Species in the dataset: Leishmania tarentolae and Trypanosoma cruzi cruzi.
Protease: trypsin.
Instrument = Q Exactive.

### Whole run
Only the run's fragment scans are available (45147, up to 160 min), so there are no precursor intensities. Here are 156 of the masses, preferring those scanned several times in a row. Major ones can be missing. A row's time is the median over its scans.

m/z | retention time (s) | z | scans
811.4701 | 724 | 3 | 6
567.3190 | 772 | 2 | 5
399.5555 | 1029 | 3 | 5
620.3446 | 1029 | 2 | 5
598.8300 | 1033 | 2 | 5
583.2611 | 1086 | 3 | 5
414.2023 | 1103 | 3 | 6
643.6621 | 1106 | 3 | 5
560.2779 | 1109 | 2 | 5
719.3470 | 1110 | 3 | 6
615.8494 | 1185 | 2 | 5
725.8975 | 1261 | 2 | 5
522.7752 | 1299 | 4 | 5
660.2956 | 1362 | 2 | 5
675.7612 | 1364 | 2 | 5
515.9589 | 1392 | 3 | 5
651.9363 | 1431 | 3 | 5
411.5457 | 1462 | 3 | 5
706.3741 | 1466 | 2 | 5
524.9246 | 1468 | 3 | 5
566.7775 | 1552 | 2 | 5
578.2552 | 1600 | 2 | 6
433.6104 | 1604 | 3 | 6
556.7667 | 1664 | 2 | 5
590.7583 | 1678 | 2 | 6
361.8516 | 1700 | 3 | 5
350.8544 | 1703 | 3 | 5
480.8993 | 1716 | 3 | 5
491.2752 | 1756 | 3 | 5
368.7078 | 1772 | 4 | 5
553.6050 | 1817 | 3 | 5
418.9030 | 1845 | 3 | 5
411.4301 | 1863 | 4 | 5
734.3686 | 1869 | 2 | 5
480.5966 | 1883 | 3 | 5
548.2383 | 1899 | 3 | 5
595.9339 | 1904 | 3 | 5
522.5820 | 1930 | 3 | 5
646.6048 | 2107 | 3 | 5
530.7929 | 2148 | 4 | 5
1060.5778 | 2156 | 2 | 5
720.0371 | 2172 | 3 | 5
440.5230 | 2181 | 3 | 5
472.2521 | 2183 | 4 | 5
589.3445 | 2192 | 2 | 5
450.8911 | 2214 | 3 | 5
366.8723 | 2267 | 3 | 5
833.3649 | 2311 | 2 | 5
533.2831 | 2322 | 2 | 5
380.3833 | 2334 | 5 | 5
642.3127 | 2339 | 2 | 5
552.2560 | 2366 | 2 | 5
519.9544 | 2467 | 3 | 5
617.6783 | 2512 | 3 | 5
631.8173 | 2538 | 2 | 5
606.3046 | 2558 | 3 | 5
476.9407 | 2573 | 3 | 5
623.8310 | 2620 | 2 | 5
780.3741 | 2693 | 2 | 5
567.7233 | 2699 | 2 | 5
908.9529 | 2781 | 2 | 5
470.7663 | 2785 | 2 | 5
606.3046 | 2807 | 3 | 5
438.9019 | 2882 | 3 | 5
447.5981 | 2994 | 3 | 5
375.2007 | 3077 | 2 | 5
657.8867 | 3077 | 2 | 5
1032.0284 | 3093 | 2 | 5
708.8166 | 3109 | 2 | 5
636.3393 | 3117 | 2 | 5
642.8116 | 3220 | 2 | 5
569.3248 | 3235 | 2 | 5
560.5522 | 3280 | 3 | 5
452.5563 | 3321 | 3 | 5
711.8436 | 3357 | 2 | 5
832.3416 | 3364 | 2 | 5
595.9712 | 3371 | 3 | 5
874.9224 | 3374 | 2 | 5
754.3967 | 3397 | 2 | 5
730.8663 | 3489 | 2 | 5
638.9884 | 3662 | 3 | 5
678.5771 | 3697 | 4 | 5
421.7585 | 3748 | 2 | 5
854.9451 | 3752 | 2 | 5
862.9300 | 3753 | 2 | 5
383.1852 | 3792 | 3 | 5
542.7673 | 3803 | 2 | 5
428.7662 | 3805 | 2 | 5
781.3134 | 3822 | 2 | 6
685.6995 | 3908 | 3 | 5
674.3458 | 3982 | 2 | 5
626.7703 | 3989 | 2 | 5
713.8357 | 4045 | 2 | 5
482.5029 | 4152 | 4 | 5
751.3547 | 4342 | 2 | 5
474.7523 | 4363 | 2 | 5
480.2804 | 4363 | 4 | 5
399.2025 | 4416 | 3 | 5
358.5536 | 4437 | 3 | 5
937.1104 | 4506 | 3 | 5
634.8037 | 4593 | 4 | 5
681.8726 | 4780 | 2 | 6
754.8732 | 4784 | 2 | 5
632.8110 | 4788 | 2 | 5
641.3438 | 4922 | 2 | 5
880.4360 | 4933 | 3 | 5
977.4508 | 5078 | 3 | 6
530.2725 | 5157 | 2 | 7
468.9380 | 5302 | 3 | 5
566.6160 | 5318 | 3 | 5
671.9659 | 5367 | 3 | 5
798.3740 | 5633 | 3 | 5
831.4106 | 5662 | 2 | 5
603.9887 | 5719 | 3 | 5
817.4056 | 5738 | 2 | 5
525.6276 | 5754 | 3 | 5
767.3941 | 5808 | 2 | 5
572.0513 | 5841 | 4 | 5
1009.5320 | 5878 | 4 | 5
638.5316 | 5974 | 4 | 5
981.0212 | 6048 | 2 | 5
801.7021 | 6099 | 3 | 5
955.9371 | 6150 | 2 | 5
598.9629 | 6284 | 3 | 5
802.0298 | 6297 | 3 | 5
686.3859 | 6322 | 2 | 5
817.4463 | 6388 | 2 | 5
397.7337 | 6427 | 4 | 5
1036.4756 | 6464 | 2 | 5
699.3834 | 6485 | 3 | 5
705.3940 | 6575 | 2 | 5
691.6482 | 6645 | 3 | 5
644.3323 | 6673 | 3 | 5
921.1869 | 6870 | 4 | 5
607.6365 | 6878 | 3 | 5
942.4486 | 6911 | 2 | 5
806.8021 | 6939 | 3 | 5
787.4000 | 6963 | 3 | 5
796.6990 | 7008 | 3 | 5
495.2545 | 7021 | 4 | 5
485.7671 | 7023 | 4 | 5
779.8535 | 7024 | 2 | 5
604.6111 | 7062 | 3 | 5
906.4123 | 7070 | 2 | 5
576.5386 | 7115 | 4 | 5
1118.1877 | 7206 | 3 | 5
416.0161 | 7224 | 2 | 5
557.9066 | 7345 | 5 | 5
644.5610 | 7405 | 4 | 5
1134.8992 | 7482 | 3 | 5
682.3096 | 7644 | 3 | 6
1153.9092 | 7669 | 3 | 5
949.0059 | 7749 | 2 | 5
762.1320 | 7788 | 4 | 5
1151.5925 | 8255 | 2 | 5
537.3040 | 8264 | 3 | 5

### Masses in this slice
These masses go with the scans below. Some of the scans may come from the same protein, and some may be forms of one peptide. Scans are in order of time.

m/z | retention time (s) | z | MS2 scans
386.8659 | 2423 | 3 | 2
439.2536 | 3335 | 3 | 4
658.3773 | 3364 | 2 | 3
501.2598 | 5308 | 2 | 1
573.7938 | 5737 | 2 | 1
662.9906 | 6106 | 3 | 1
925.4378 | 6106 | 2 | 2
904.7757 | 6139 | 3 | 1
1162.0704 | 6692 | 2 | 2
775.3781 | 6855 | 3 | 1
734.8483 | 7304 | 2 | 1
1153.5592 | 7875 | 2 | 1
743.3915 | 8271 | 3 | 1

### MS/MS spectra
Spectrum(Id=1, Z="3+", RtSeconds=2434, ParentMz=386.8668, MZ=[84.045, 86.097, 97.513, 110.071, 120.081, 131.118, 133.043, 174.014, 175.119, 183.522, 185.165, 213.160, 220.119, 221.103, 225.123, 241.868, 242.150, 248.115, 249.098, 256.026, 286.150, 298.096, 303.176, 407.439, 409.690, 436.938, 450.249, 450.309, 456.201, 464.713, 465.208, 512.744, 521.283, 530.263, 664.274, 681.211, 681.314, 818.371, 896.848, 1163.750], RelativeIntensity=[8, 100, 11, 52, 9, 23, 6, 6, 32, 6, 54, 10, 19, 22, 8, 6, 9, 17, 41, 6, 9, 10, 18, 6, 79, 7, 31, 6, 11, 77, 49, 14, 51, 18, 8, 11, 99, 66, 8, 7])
Interpreted peaks: 84.045 = imm Q-NH3 | 86.097 = imm L/I | 110.071 = imm H | 120.081 = imm F | 133.043 = imm C(cam) | 175.119 = y1 | 185.165 = a2 | 213.160 = b2 | 242.150 = int LQ | 286.150 = y2-NH3 | 298.096 = int HC(cam) | 303.176 = y2 | 409.690 = y6 2+ | 450.249 = y3 | 465.208 = y7-NH3 2+ | 521.283 = y4 | 530.263 = y8 2+ | 681.314 = y5 | 818.371 = y6
Leading candidate: VLQHC(cam)AFQR (0.99)
Protein: Uncharacterized protein (ECC02_000126, A0A7J6YIU3, Trypanosoma cruzi)

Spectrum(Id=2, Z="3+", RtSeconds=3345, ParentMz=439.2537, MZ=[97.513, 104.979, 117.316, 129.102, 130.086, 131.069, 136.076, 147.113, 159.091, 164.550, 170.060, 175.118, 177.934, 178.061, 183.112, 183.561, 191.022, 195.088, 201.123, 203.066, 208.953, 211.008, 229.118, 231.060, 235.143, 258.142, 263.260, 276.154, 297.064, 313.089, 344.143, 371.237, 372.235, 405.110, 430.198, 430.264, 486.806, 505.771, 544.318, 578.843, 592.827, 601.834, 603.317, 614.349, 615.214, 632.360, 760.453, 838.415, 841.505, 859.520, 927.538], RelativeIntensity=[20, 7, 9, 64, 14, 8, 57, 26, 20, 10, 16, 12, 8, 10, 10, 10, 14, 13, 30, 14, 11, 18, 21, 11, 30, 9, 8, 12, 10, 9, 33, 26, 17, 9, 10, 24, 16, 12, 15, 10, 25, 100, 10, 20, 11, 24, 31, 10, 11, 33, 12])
Interpreted peaks: 129.102 = y1-H2O | 130.086 = y1-NH3 | 147.113 = y1 | 201.123 = a2 | 203.066 = int DD-CO | 229.118 = b2 | 231.060 = int DD | 258.142 = y2-H2O | 276.154 = y2 | 344.143 = b3 | 430.264 = y7 2+ | 486.806 = y8 2+ | 544.318 = y9 2+ | 592.827 = y10-H2O 2+ | 601.834 = y10 2+ | 614.349 = y5-H2O | 632.360 = y5 | 760.453 = y6 | 841.505 = y7-H2O | 859.520 = y7
Leading candidate: IDDIVKDKIEK (0.99)
Protein: Uncharacterized protein (ECC02_000126, A0A7J6YIU3, Trypanosoma cruzi)

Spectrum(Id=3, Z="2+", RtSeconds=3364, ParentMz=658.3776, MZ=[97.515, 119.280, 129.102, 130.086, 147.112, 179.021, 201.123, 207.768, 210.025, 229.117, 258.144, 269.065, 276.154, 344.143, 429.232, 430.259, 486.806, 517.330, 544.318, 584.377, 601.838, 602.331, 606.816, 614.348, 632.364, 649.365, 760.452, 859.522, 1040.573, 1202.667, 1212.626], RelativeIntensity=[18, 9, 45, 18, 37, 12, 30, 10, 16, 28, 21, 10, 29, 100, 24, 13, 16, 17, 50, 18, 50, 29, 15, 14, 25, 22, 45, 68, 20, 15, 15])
Same neutral mass as scan 2, in a different charge state and at about the same time. Recurring here: scan 2's y2, y5, y6, y7, y7 2+, y8 2+, y9 2+ and y10 2+.
Interpreted peaks: 129.102 = y1-H2O | 130.086 = y1-NH3 | 147.112 = y1 | 201.123 = a2 | 229.117 = b2 | 258.144 = y2-H2O | 276.154 = y2 | 344.143 = b3 | 430.259 = y7 2+ | 486.806 = y8 2+ | 517.330 = y4 | 544.318 = y9 2+ | 601.838 = y10 2+ | 614.348 = y5-H2O | 632.364 = y5 | 649.365 = precursor-H2O 2+ | 760.452 = y6 | 859.522 = y7 | 1202.667 = y10
Leading candidate: IDDIVKDKIEK (0.99)
Protein: Uncharacterized protein (ECC02_000126, A0A7J6YIU3, Trypanosoma cruzi)

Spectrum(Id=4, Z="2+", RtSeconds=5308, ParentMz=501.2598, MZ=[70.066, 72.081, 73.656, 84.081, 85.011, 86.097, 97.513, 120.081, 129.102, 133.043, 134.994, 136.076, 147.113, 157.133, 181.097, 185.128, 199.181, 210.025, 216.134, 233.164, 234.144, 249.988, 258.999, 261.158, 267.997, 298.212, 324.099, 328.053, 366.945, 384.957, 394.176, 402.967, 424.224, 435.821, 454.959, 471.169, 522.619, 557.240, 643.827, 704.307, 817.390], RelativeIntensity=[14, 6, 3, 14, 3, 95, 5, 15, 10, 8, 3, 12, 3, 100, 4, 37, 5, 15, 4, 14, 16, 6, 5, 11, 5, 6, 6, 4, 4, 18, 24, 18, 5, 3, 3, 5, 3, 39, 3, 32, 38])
Interpreted peaks: 84.081 = imm K-NH3 | 86.097 = imm L/I | 120.081 = imm F | 129.102 = y1-H2O | 133.043 = imm C(cam) | 136.076 = imm Y | 147.113 = y1 | 157.133 = a2 | 185.128 = b2 | 216.134 = y2-H2O | 233.164 = int LF-CO | 234.144 = y2 | 261.158 = int LF | 298.212 = b3 | 324.099 = int YC(cam) | 394.176 = y3 | 424.224 = int LFY | 471.169 = int FYC(cam) | 557.240 = y4 | 704.307 = y5 | 817.390 = y6
Leading candidate: AILFYC(cam)SK (0.99)
Protein: Uncharacterized protein (ECC02_000126, A0A7J6YIU3, Trypanosoma cruzi)

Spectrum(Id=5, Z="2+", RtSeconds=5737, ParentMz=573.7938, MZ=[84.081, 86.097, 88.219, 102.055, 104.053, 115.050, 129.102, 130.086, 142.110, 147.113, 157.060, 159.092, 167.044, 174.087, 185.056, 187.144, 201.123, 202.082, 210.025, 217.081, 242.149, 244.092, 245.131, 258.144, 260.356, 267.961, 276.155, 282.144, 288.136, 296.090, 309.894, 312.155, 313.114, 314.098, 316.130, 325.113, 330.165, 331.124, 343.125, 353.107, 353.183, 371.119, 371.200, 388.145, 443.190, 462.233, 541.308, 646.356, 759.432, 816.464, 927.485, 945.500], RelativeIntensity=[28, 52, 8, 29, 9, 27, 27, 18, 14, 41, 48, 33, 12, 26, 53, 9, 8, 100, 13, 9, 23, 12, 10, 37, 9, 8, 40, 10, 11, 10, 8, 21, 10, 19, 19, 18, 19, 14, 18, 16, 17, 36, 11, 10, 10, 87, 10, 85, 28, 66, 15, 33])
Interpreted peaks: 84.081 = imm K-NH3 | 86.097 = imm L/I | 102.055 = imm E | 129.102 = y1-H2O | 130.086 = y1-NH3 | 147.113 = y1 | 159.092 = imm W | 174.087 = a2 | 185.056 = b2-NH3 | 202.082 = b2 | 242.149 = int GLA | 244.092 = int NE | 258.144 = y2-H2O | 276.155 = y2 | 288.136 = int WE-CO | 313.114 = b3-H2O | 314.098 = b3-NH3 | 316.130 = int WE | 331.124 = b3 | 371.119 = b4-NH3 | 388.145 = b4 | 462.233 = y3 | 646.356 = y5 | 759.432 = y6 | 816.464 = y7 | 927.485 = y8-H2O | 945.500 = y8
Leading candidate: SNEGLALWEK (0.99)
Protein: Uncharacterized protein (ECC02_000126, A0A7J6YIU3, Trypanosoma cruzi)

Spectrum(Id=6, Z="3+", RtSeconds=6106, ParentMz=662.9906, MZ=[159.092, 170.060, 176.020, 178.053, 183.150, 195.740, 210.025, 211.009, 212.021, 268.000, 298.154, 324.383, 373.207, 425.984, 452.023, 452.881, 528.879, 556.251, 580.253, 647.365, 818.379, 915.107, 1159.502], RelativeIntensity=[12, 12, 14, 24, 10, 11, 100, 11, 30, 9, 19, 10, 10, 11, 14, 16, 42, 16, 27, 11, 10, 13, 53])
Interpreted peaks: 159.092 = imm W | 298.154 = b2-NH3 | 556.251 = y4 | 580.253 = y9 2+ | 818.379 = y6 | 1159.502 = y9
Leading candidate: WKTEGLLPEDYVHEDR (0.60)
Protein: Uncharacterized protein (ECC02_000126, A0A7J6YIU3, Trypanosoma cruzi), if the peptide is right

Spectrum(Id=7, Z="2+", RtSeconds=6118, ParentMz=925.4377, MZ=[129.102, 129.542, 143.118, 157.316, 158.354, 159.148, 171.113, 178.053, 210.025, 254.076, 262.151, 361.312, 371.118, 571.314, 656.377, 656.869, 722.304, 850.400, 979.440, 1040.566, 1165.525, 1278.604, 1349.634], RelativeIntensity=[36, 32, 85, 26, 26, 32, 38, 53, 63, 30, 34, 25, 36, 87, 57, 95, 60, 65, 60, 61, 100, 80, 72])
Against scan 5, the neutral mass is about 703.29 Da heavier. Shifted by that mass: scan 5's y1 to 850.400 (y6 here), y2 to 979.440 (y7 here), y3 to 1165.525 (y8 here), y5 to 1349.634 (y10 here).
Interpreted peaks: 143.118 = int GL-CO | 171.113 = int GL | 262.151 = y2 | 371.118 = b4-NH3 | 722.304 = y5 | 850.400 = y6 | 979.440 = y7 | 1165.525 = y8 | 1278.604 = y9 | 1349.634 = y10
Leading candidate: SNEGLALWEKYC(cam)HSR (0.99)
Protein: Uncharacterized protein (ECC02_000126, A0A7J6YIU3, Trypanosoma cruzi)

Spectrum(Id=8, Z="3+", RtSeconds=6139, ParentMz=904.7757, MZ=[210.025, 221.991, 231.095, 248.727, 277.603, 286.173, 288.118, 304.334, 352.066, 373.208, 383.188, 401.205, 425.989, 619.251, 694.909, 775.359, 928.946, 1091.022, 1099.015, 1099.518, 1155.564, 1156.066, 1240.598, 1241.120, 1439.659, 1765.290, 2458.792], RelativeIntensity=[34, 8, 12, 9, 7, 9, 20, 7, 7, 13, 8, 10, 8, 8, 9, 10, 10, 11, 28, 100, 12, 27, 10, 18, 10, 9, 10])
Interpreted peaks: 231.095 = b2 | 288.118 = b3 | 373.208 = a4 | 383.188 = b4-H2O | 401.205 = b4 | 1099.015 = y18 2+ | 1099.518 = b10-H2O | 1155.564 = y19 2+ | 1156.066 = y19 2+ M+1 | 1240.598 = y21 2+
Leading candidate: TEGLLPEDYVHEDRVYDRGTAFK isolated at M+2 (0.60)
Protein: Uncharacterized protein (ECC02_000126, A0A7J6YIU3, Trypanosoma cruzi), if the peptide is right

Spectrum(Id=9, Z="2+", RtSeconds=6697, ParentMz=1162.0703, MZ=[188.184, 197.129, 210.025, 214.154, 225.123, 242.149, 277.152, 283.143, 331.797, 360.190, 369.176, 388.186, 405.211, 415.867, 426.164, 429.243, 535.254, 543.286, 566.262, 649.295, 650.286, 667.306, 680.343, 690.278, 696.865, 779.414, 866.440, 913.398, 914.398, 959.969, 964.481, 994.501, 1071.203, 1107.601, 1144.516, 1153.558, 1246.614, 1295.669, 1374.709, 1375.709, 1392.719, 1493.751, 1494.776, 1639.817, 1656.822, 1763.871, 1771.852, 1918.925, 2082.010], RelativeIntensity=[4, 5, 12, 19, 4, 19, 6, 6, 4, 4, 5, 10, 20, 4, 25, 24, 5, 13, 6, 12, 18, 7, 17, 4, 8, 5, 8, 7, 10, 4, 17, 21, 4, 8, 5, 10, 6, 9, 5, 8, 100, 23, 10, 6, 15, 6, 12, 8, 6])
Interpreted peaks: 214.154 = a2 | 225.123 = b2-NH3 | 242.149 = b2 | 277.152 = int LY | 388.186 = b3-NH3 | 405.211 = b3 | 426.164 = int YFD | 429.243 = y4 | 535.254 = b4-NH3 | 543.286 = y5 | 649.295 = b5-H2O | 650.286 = b5-NH3 | 667.306 = b5 | 680.343 = y6 | 696.865 = y14 2+ | 779.414 = y7 | 866.440 = y8 | 913.398 = b7-H2O | 914.398 = b7-NH3 | 959.969 = y18 2+ | 994.501 = y10 | 1153.558 = precursor-NH3 2+ | 1295.669 = y13 | 1374.709 = y14-H2O | 1375.709 = y14-H2O M+1 | 1392.719 = y14 | 1493.751 = y15 | 1639.817 = y16-NH3 | 1656.822 = y16 | 1771.852 = y17 | 1918.925 = y18 | 2082.010 = y19
Leading candidate: QLYFDYTPSTLGASVHNPNAK (0.99)
Protein: Uncharacterized protein (ECC02_000126, A0A7J6YIU3, Trypanosoma cruzi)

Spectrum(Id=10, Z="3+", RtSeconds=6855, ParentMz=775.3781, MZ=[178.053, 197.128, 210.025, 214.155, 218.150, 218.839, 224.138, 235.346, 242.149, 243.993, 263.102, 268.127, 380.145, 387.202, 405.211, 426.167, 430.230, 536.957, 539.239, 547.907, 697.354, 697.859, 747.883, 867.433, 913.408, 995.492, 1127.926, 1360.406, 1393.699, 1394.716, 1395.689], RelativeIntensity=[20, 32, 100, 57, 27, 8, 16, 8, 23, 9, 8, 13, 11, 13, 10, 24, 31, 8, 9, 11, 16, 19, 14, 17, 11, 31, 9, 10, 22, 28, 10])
Against scan 9, this peptide measures about 0.99 Da heavier. Shared peaks include scan 9's b2 and b3. Shifted by that mass, divided by the ion's charge: scan 9's y4 to 430.230, y8 to 867.433, y10 to 995.492, y14 to 1393.699, y14 2+ to 697.354.
Interpreted peaks: 214.155 = a2 | 218.150 = y2 | 224.138 = b2-H2O | 242.149 = b2 | 263.102 = int FD | 380.145 = int DYT | 387.202 = b3-H2O | 405.211 = b3 | 426.167 = int YFD | 430.230 = y4 | 697.354 = y14 2+ | 697.859 = y14 2+ M+1 | 747.883 = y15 2+ | 867.433 = y8 | 913.408 = b7-H2O | 995.492 = y10 | 1393.699 = y14
Leading candidate: QLYFDYTPSTLGASVHNPN(deam)AK (0.90)
Protein: Uncharacterized protein (ECC02_000126, A0A7J6YIU3, Trypanosoma cruzi)

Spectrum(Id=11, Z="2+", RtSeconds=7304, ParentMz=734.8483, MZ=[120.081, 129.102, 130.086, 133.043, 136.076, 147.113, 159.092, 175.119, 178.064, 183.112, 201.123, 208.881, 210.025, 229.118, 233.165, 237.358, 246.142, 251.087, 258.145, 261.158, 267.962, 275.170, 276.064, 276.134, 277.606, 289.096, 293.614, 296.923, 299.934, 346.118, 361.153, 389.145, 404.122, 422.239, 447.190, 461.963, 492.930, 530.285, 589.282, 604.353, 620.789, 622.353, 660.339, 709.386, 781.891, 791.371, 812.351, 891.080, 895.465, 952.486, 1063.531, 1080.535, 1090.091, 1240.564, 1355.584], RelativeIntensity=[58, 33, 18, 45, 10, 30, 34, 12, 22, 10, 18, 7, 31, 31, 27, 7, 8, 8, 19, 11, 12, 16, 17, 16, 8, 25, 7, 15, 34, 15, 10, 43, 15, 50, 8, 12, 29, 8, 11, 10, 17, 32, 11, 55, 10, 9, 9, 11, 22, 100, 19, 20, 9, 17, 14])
Interpreted peaks: 120.081 = imm F | 129.102 = y1-H2O | 130.086 = y1-NH3 | 133.043 = imm C(cam) | 147.113 = y1 | 159.092 = imm W | 201.123 = a2 | 229.118 = b2 | 233.165 = int IF-CO | 258.145 = y2-NH3 | 261.158 = int IF | 275.170 = y2 | 276.064 = int DC(cam) | 276.134 = int FQ | 289.096 = int C(cam)Q | 346.118 = int C(cam)QG | 361.153 = a3 | 389.145 = b3 | 404.122 = int DC(cam)Q | 422.239 = y3 | 620.789 = y10 2+ | 622.353 = y5 | 709.386 = y6 | 895.465 = y7 | 952.486 = y8 | 1080.535 = y9 | 1240.564 = y10 | 1355.584 = y11
Leading candidate: IDC(cam)QGWSSIFQK (0.99)
Protein: Uncharacterized protein (ECC02_000126, A0A7J6YIU3, Trypanosoma cruzi)

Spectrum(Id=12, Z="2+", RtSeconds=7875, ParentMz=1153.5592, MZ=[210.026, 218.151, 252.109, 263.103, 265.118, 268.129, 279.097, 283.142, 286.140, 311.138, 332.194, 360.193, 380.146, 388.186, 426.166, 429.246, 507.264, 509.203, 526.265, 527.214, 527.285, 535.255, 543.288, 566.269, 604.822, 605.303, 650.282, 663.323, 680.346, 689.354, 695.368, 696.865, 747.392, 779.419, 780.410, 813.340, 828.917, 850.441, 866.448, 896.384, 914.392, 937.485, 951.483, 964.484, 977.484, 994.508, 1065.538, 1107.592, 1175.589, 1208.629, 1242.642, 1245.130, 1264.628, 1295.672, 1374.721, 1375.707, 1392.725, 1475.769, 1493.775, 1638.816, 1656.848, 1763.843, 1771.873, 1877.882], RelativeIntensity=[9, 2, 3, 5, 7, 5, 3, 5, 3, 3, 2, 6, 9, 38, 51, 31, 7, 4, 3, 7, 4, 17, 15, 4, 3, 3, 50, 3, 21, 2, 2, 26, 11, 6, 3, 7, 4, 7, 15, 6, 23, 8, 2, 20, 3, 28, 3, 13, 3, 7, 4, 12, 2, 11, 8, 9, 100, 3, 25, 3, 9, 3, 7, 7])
Against scan 9, this peptide measures about 17.02 Da lighter. Recurring here: that scan's y8, y10, y13, y14, y14 2+, y15, y16 and y17. Shifted by that mass: that scan's b3 to 388.186, b5 to 650.282.
Interpreted peaks: 218.151 = y2 | 252.109 = int HN | 263.103 = int FD | 265.118 = int YT | 268.129 = int TPS-H2O | 279.097 = int DY | 283.142 = int PNA | 286.140 = int TPS | 311.138 = int YF | 332.194 = y3 | 360.193 = a3 | 380.146 = int DYT | 388.186 = b3 | 426.166 = int YFD | 429.246 = y4 | 507.264 = a4 | 526.265 = y5-NH3 | 527.214 = int FDYT | 527.285 = int PSTLGA | 535.255 = b4 | 543.288 = y5 | 604.822 = y12 2+ | 650.282 = b5 | 663.323 = y6-NH3 | 680.346 = y6 | 696.865 = y14 2+ | 747.392 = y15 2+ | 779.419 = y7 | 813.340 = b6 | 828.917 = y16 2+ | 866.448 = y8 | 896.384 = b7-H2O | 914.392 = b7 | 937.485 = y9 | 977.484 = y10-NH3 | 994.508 = y10 | 1107.592 = y11 | 1208.629 = y12 | 1295.672 = y13 | 1374.721 = y14-H2O | 1375.707 = y14-NH3 | 1392.725 = y14 | 1475.769 = y15-H2O | 1493.775 = y15 | 1638.816 = y16-H2O | 1656.848 = y16 | 1763.843 = b16 | 1771.873 = y17 | 1877.882 = b17
Leading candidate: (pyro)-QLYFDYTPSTLGASVHNPNAK (0.99)
Protein: Uncharacterized protein (ECC02_000126, A0A7J6YIU3, Trypanosoma cruzi)

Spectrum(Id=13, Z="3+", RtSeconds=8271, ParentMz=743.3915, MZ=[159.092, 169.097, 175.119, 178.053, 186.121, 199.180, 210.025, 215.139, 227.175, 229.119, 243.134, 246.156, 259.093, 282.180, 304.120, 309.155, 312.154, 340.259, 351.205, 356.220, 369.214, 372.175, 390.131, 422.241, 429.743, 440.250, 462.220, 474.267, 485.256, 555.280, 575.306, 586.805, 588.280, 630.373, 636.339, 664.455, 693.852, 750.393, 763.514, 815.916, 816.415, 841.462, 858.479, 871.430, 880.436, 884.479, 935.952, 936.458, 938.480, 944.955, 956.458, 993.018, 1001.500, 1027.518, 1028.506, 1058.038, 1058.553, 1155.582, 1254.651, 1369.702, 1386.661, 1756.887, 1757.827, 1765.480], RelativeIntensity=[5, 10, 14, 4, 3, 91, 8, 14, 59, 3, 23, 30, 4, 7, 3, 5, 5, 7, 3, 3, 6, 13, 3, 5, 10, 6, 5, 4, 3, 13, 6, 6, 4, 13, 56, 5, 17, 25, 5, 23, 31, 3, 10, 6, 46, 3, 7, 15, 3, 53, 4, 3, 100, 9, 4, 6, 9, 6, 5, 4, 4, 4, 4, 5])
Interpreted peaks: 175.119 = y1 | 199.180 = a2 | 215.139 = int LE-CO | 227.175 = b2 | 229.119 = int LD | 243.134 = int LE | 246.156 = y2 | 259.093 = int EE | 340.259 = b3 | 356.220 = int ILE | 372.175 = int LEE | 390.131 = int EEM | 429.743 = y7 2+ | 474.267 = y4 | 586.805 = y10 2+ | 630.373 = y5 | 636.339 = y11 2+ | 693.852 = y12 2+ | 750.393 = y13 2+ | 815.916 = y14 2+ | 816.415 = y14 2+ M+1 | 858.479 = y7 | 871.430 = y15-H2O 2+ | 880.436 = y15 2+ | 935.952 = y16-H2O 2+ | 936.458 = y16-H2O 2+ M+1 | 944.955 = y16 2+ | 1001.500 = y17 2+ | 1027.518 = b18 2+ | 1058.038 = y18 2+ | 1155.582 = y10-NH3 | 1254.651 = y11-NH3
Leading candidate: LILEEMLDVQADLDRVEAR (0.99)
Protein: Uncharacterized protein (ECC02_000126, A0A7J6YIU3, Trypanosoma cruzi)

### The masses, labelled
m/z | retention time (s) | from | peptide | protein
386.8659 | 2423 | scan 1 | VLQHC(cam)AFQR | Uncharacterized protein (A0A7J6YIU3)
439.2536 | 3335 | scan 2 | IDDIVKDKIEK | Uncharacterized protein (A0A7J6YIU3)
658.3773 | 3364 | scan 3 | IDDIVKDKIEK | Uncharacterized protein (A0A7J6YIU3)
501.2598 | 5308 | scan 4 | AILFYC(cam)SK | Uncharacterized protein (A0A7J6YIU3)
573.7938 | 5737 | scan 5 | SNEGLALWEK | Uncharacterized protein (A0A7J6YIU3)
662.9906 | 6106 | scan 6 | WKTEGLLPEDYVHEDR (uncertain) | Uncharacterized protein (A0A7J6YIU3), if the peptide is right
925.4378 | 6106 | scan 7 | SNEGLALWEKYC(cam)HSR | Uncharacterized protein (A0A7J6YIU3)
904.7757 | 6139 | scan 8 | TEGLLPEDYVHEDRVYDRGTAFK isolated at M+2 (uncertain) | Uncharacterized protein (A0A7J6YIU3), if the peptide is right
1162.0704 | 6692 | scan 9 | QLYFDYTPSTLGASVHNPNAK | Uncharacterized protein (A0A7J6YIU3)
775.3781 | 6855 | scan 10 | QLYFDYTPSTLGASVHNPN(deam)AK | Uncharacterized protein (A0A7J6YIU3)
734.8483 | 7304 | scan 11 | IDC(cam)QGWSSIFQK | Uncharacterized protein (A0A7J6YIU3)
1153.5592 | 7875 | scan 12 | (pyro)-QLYFDYTPSTLGASVHNPNAK | Uncharacterized protein (A0A7J6YIU3)
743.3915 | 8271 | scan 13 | LILEEMLDVQADLDRVEAR | Uncharacterized protein (A0A7J6YIU3)

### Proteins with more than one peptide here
- Scans 1, 2, 3, 4, 5, 7, 9, 10, 11, 12 and 13: 8 peptides of Uncharacterized protein (ECC02_000126, A0A7J6YIU3, Trypanosoma cruzi). These scans cover residues 124-147, 164-183, 218-236 and 314-345 of its 396 residues. Scans 6 and 8 may belong here too.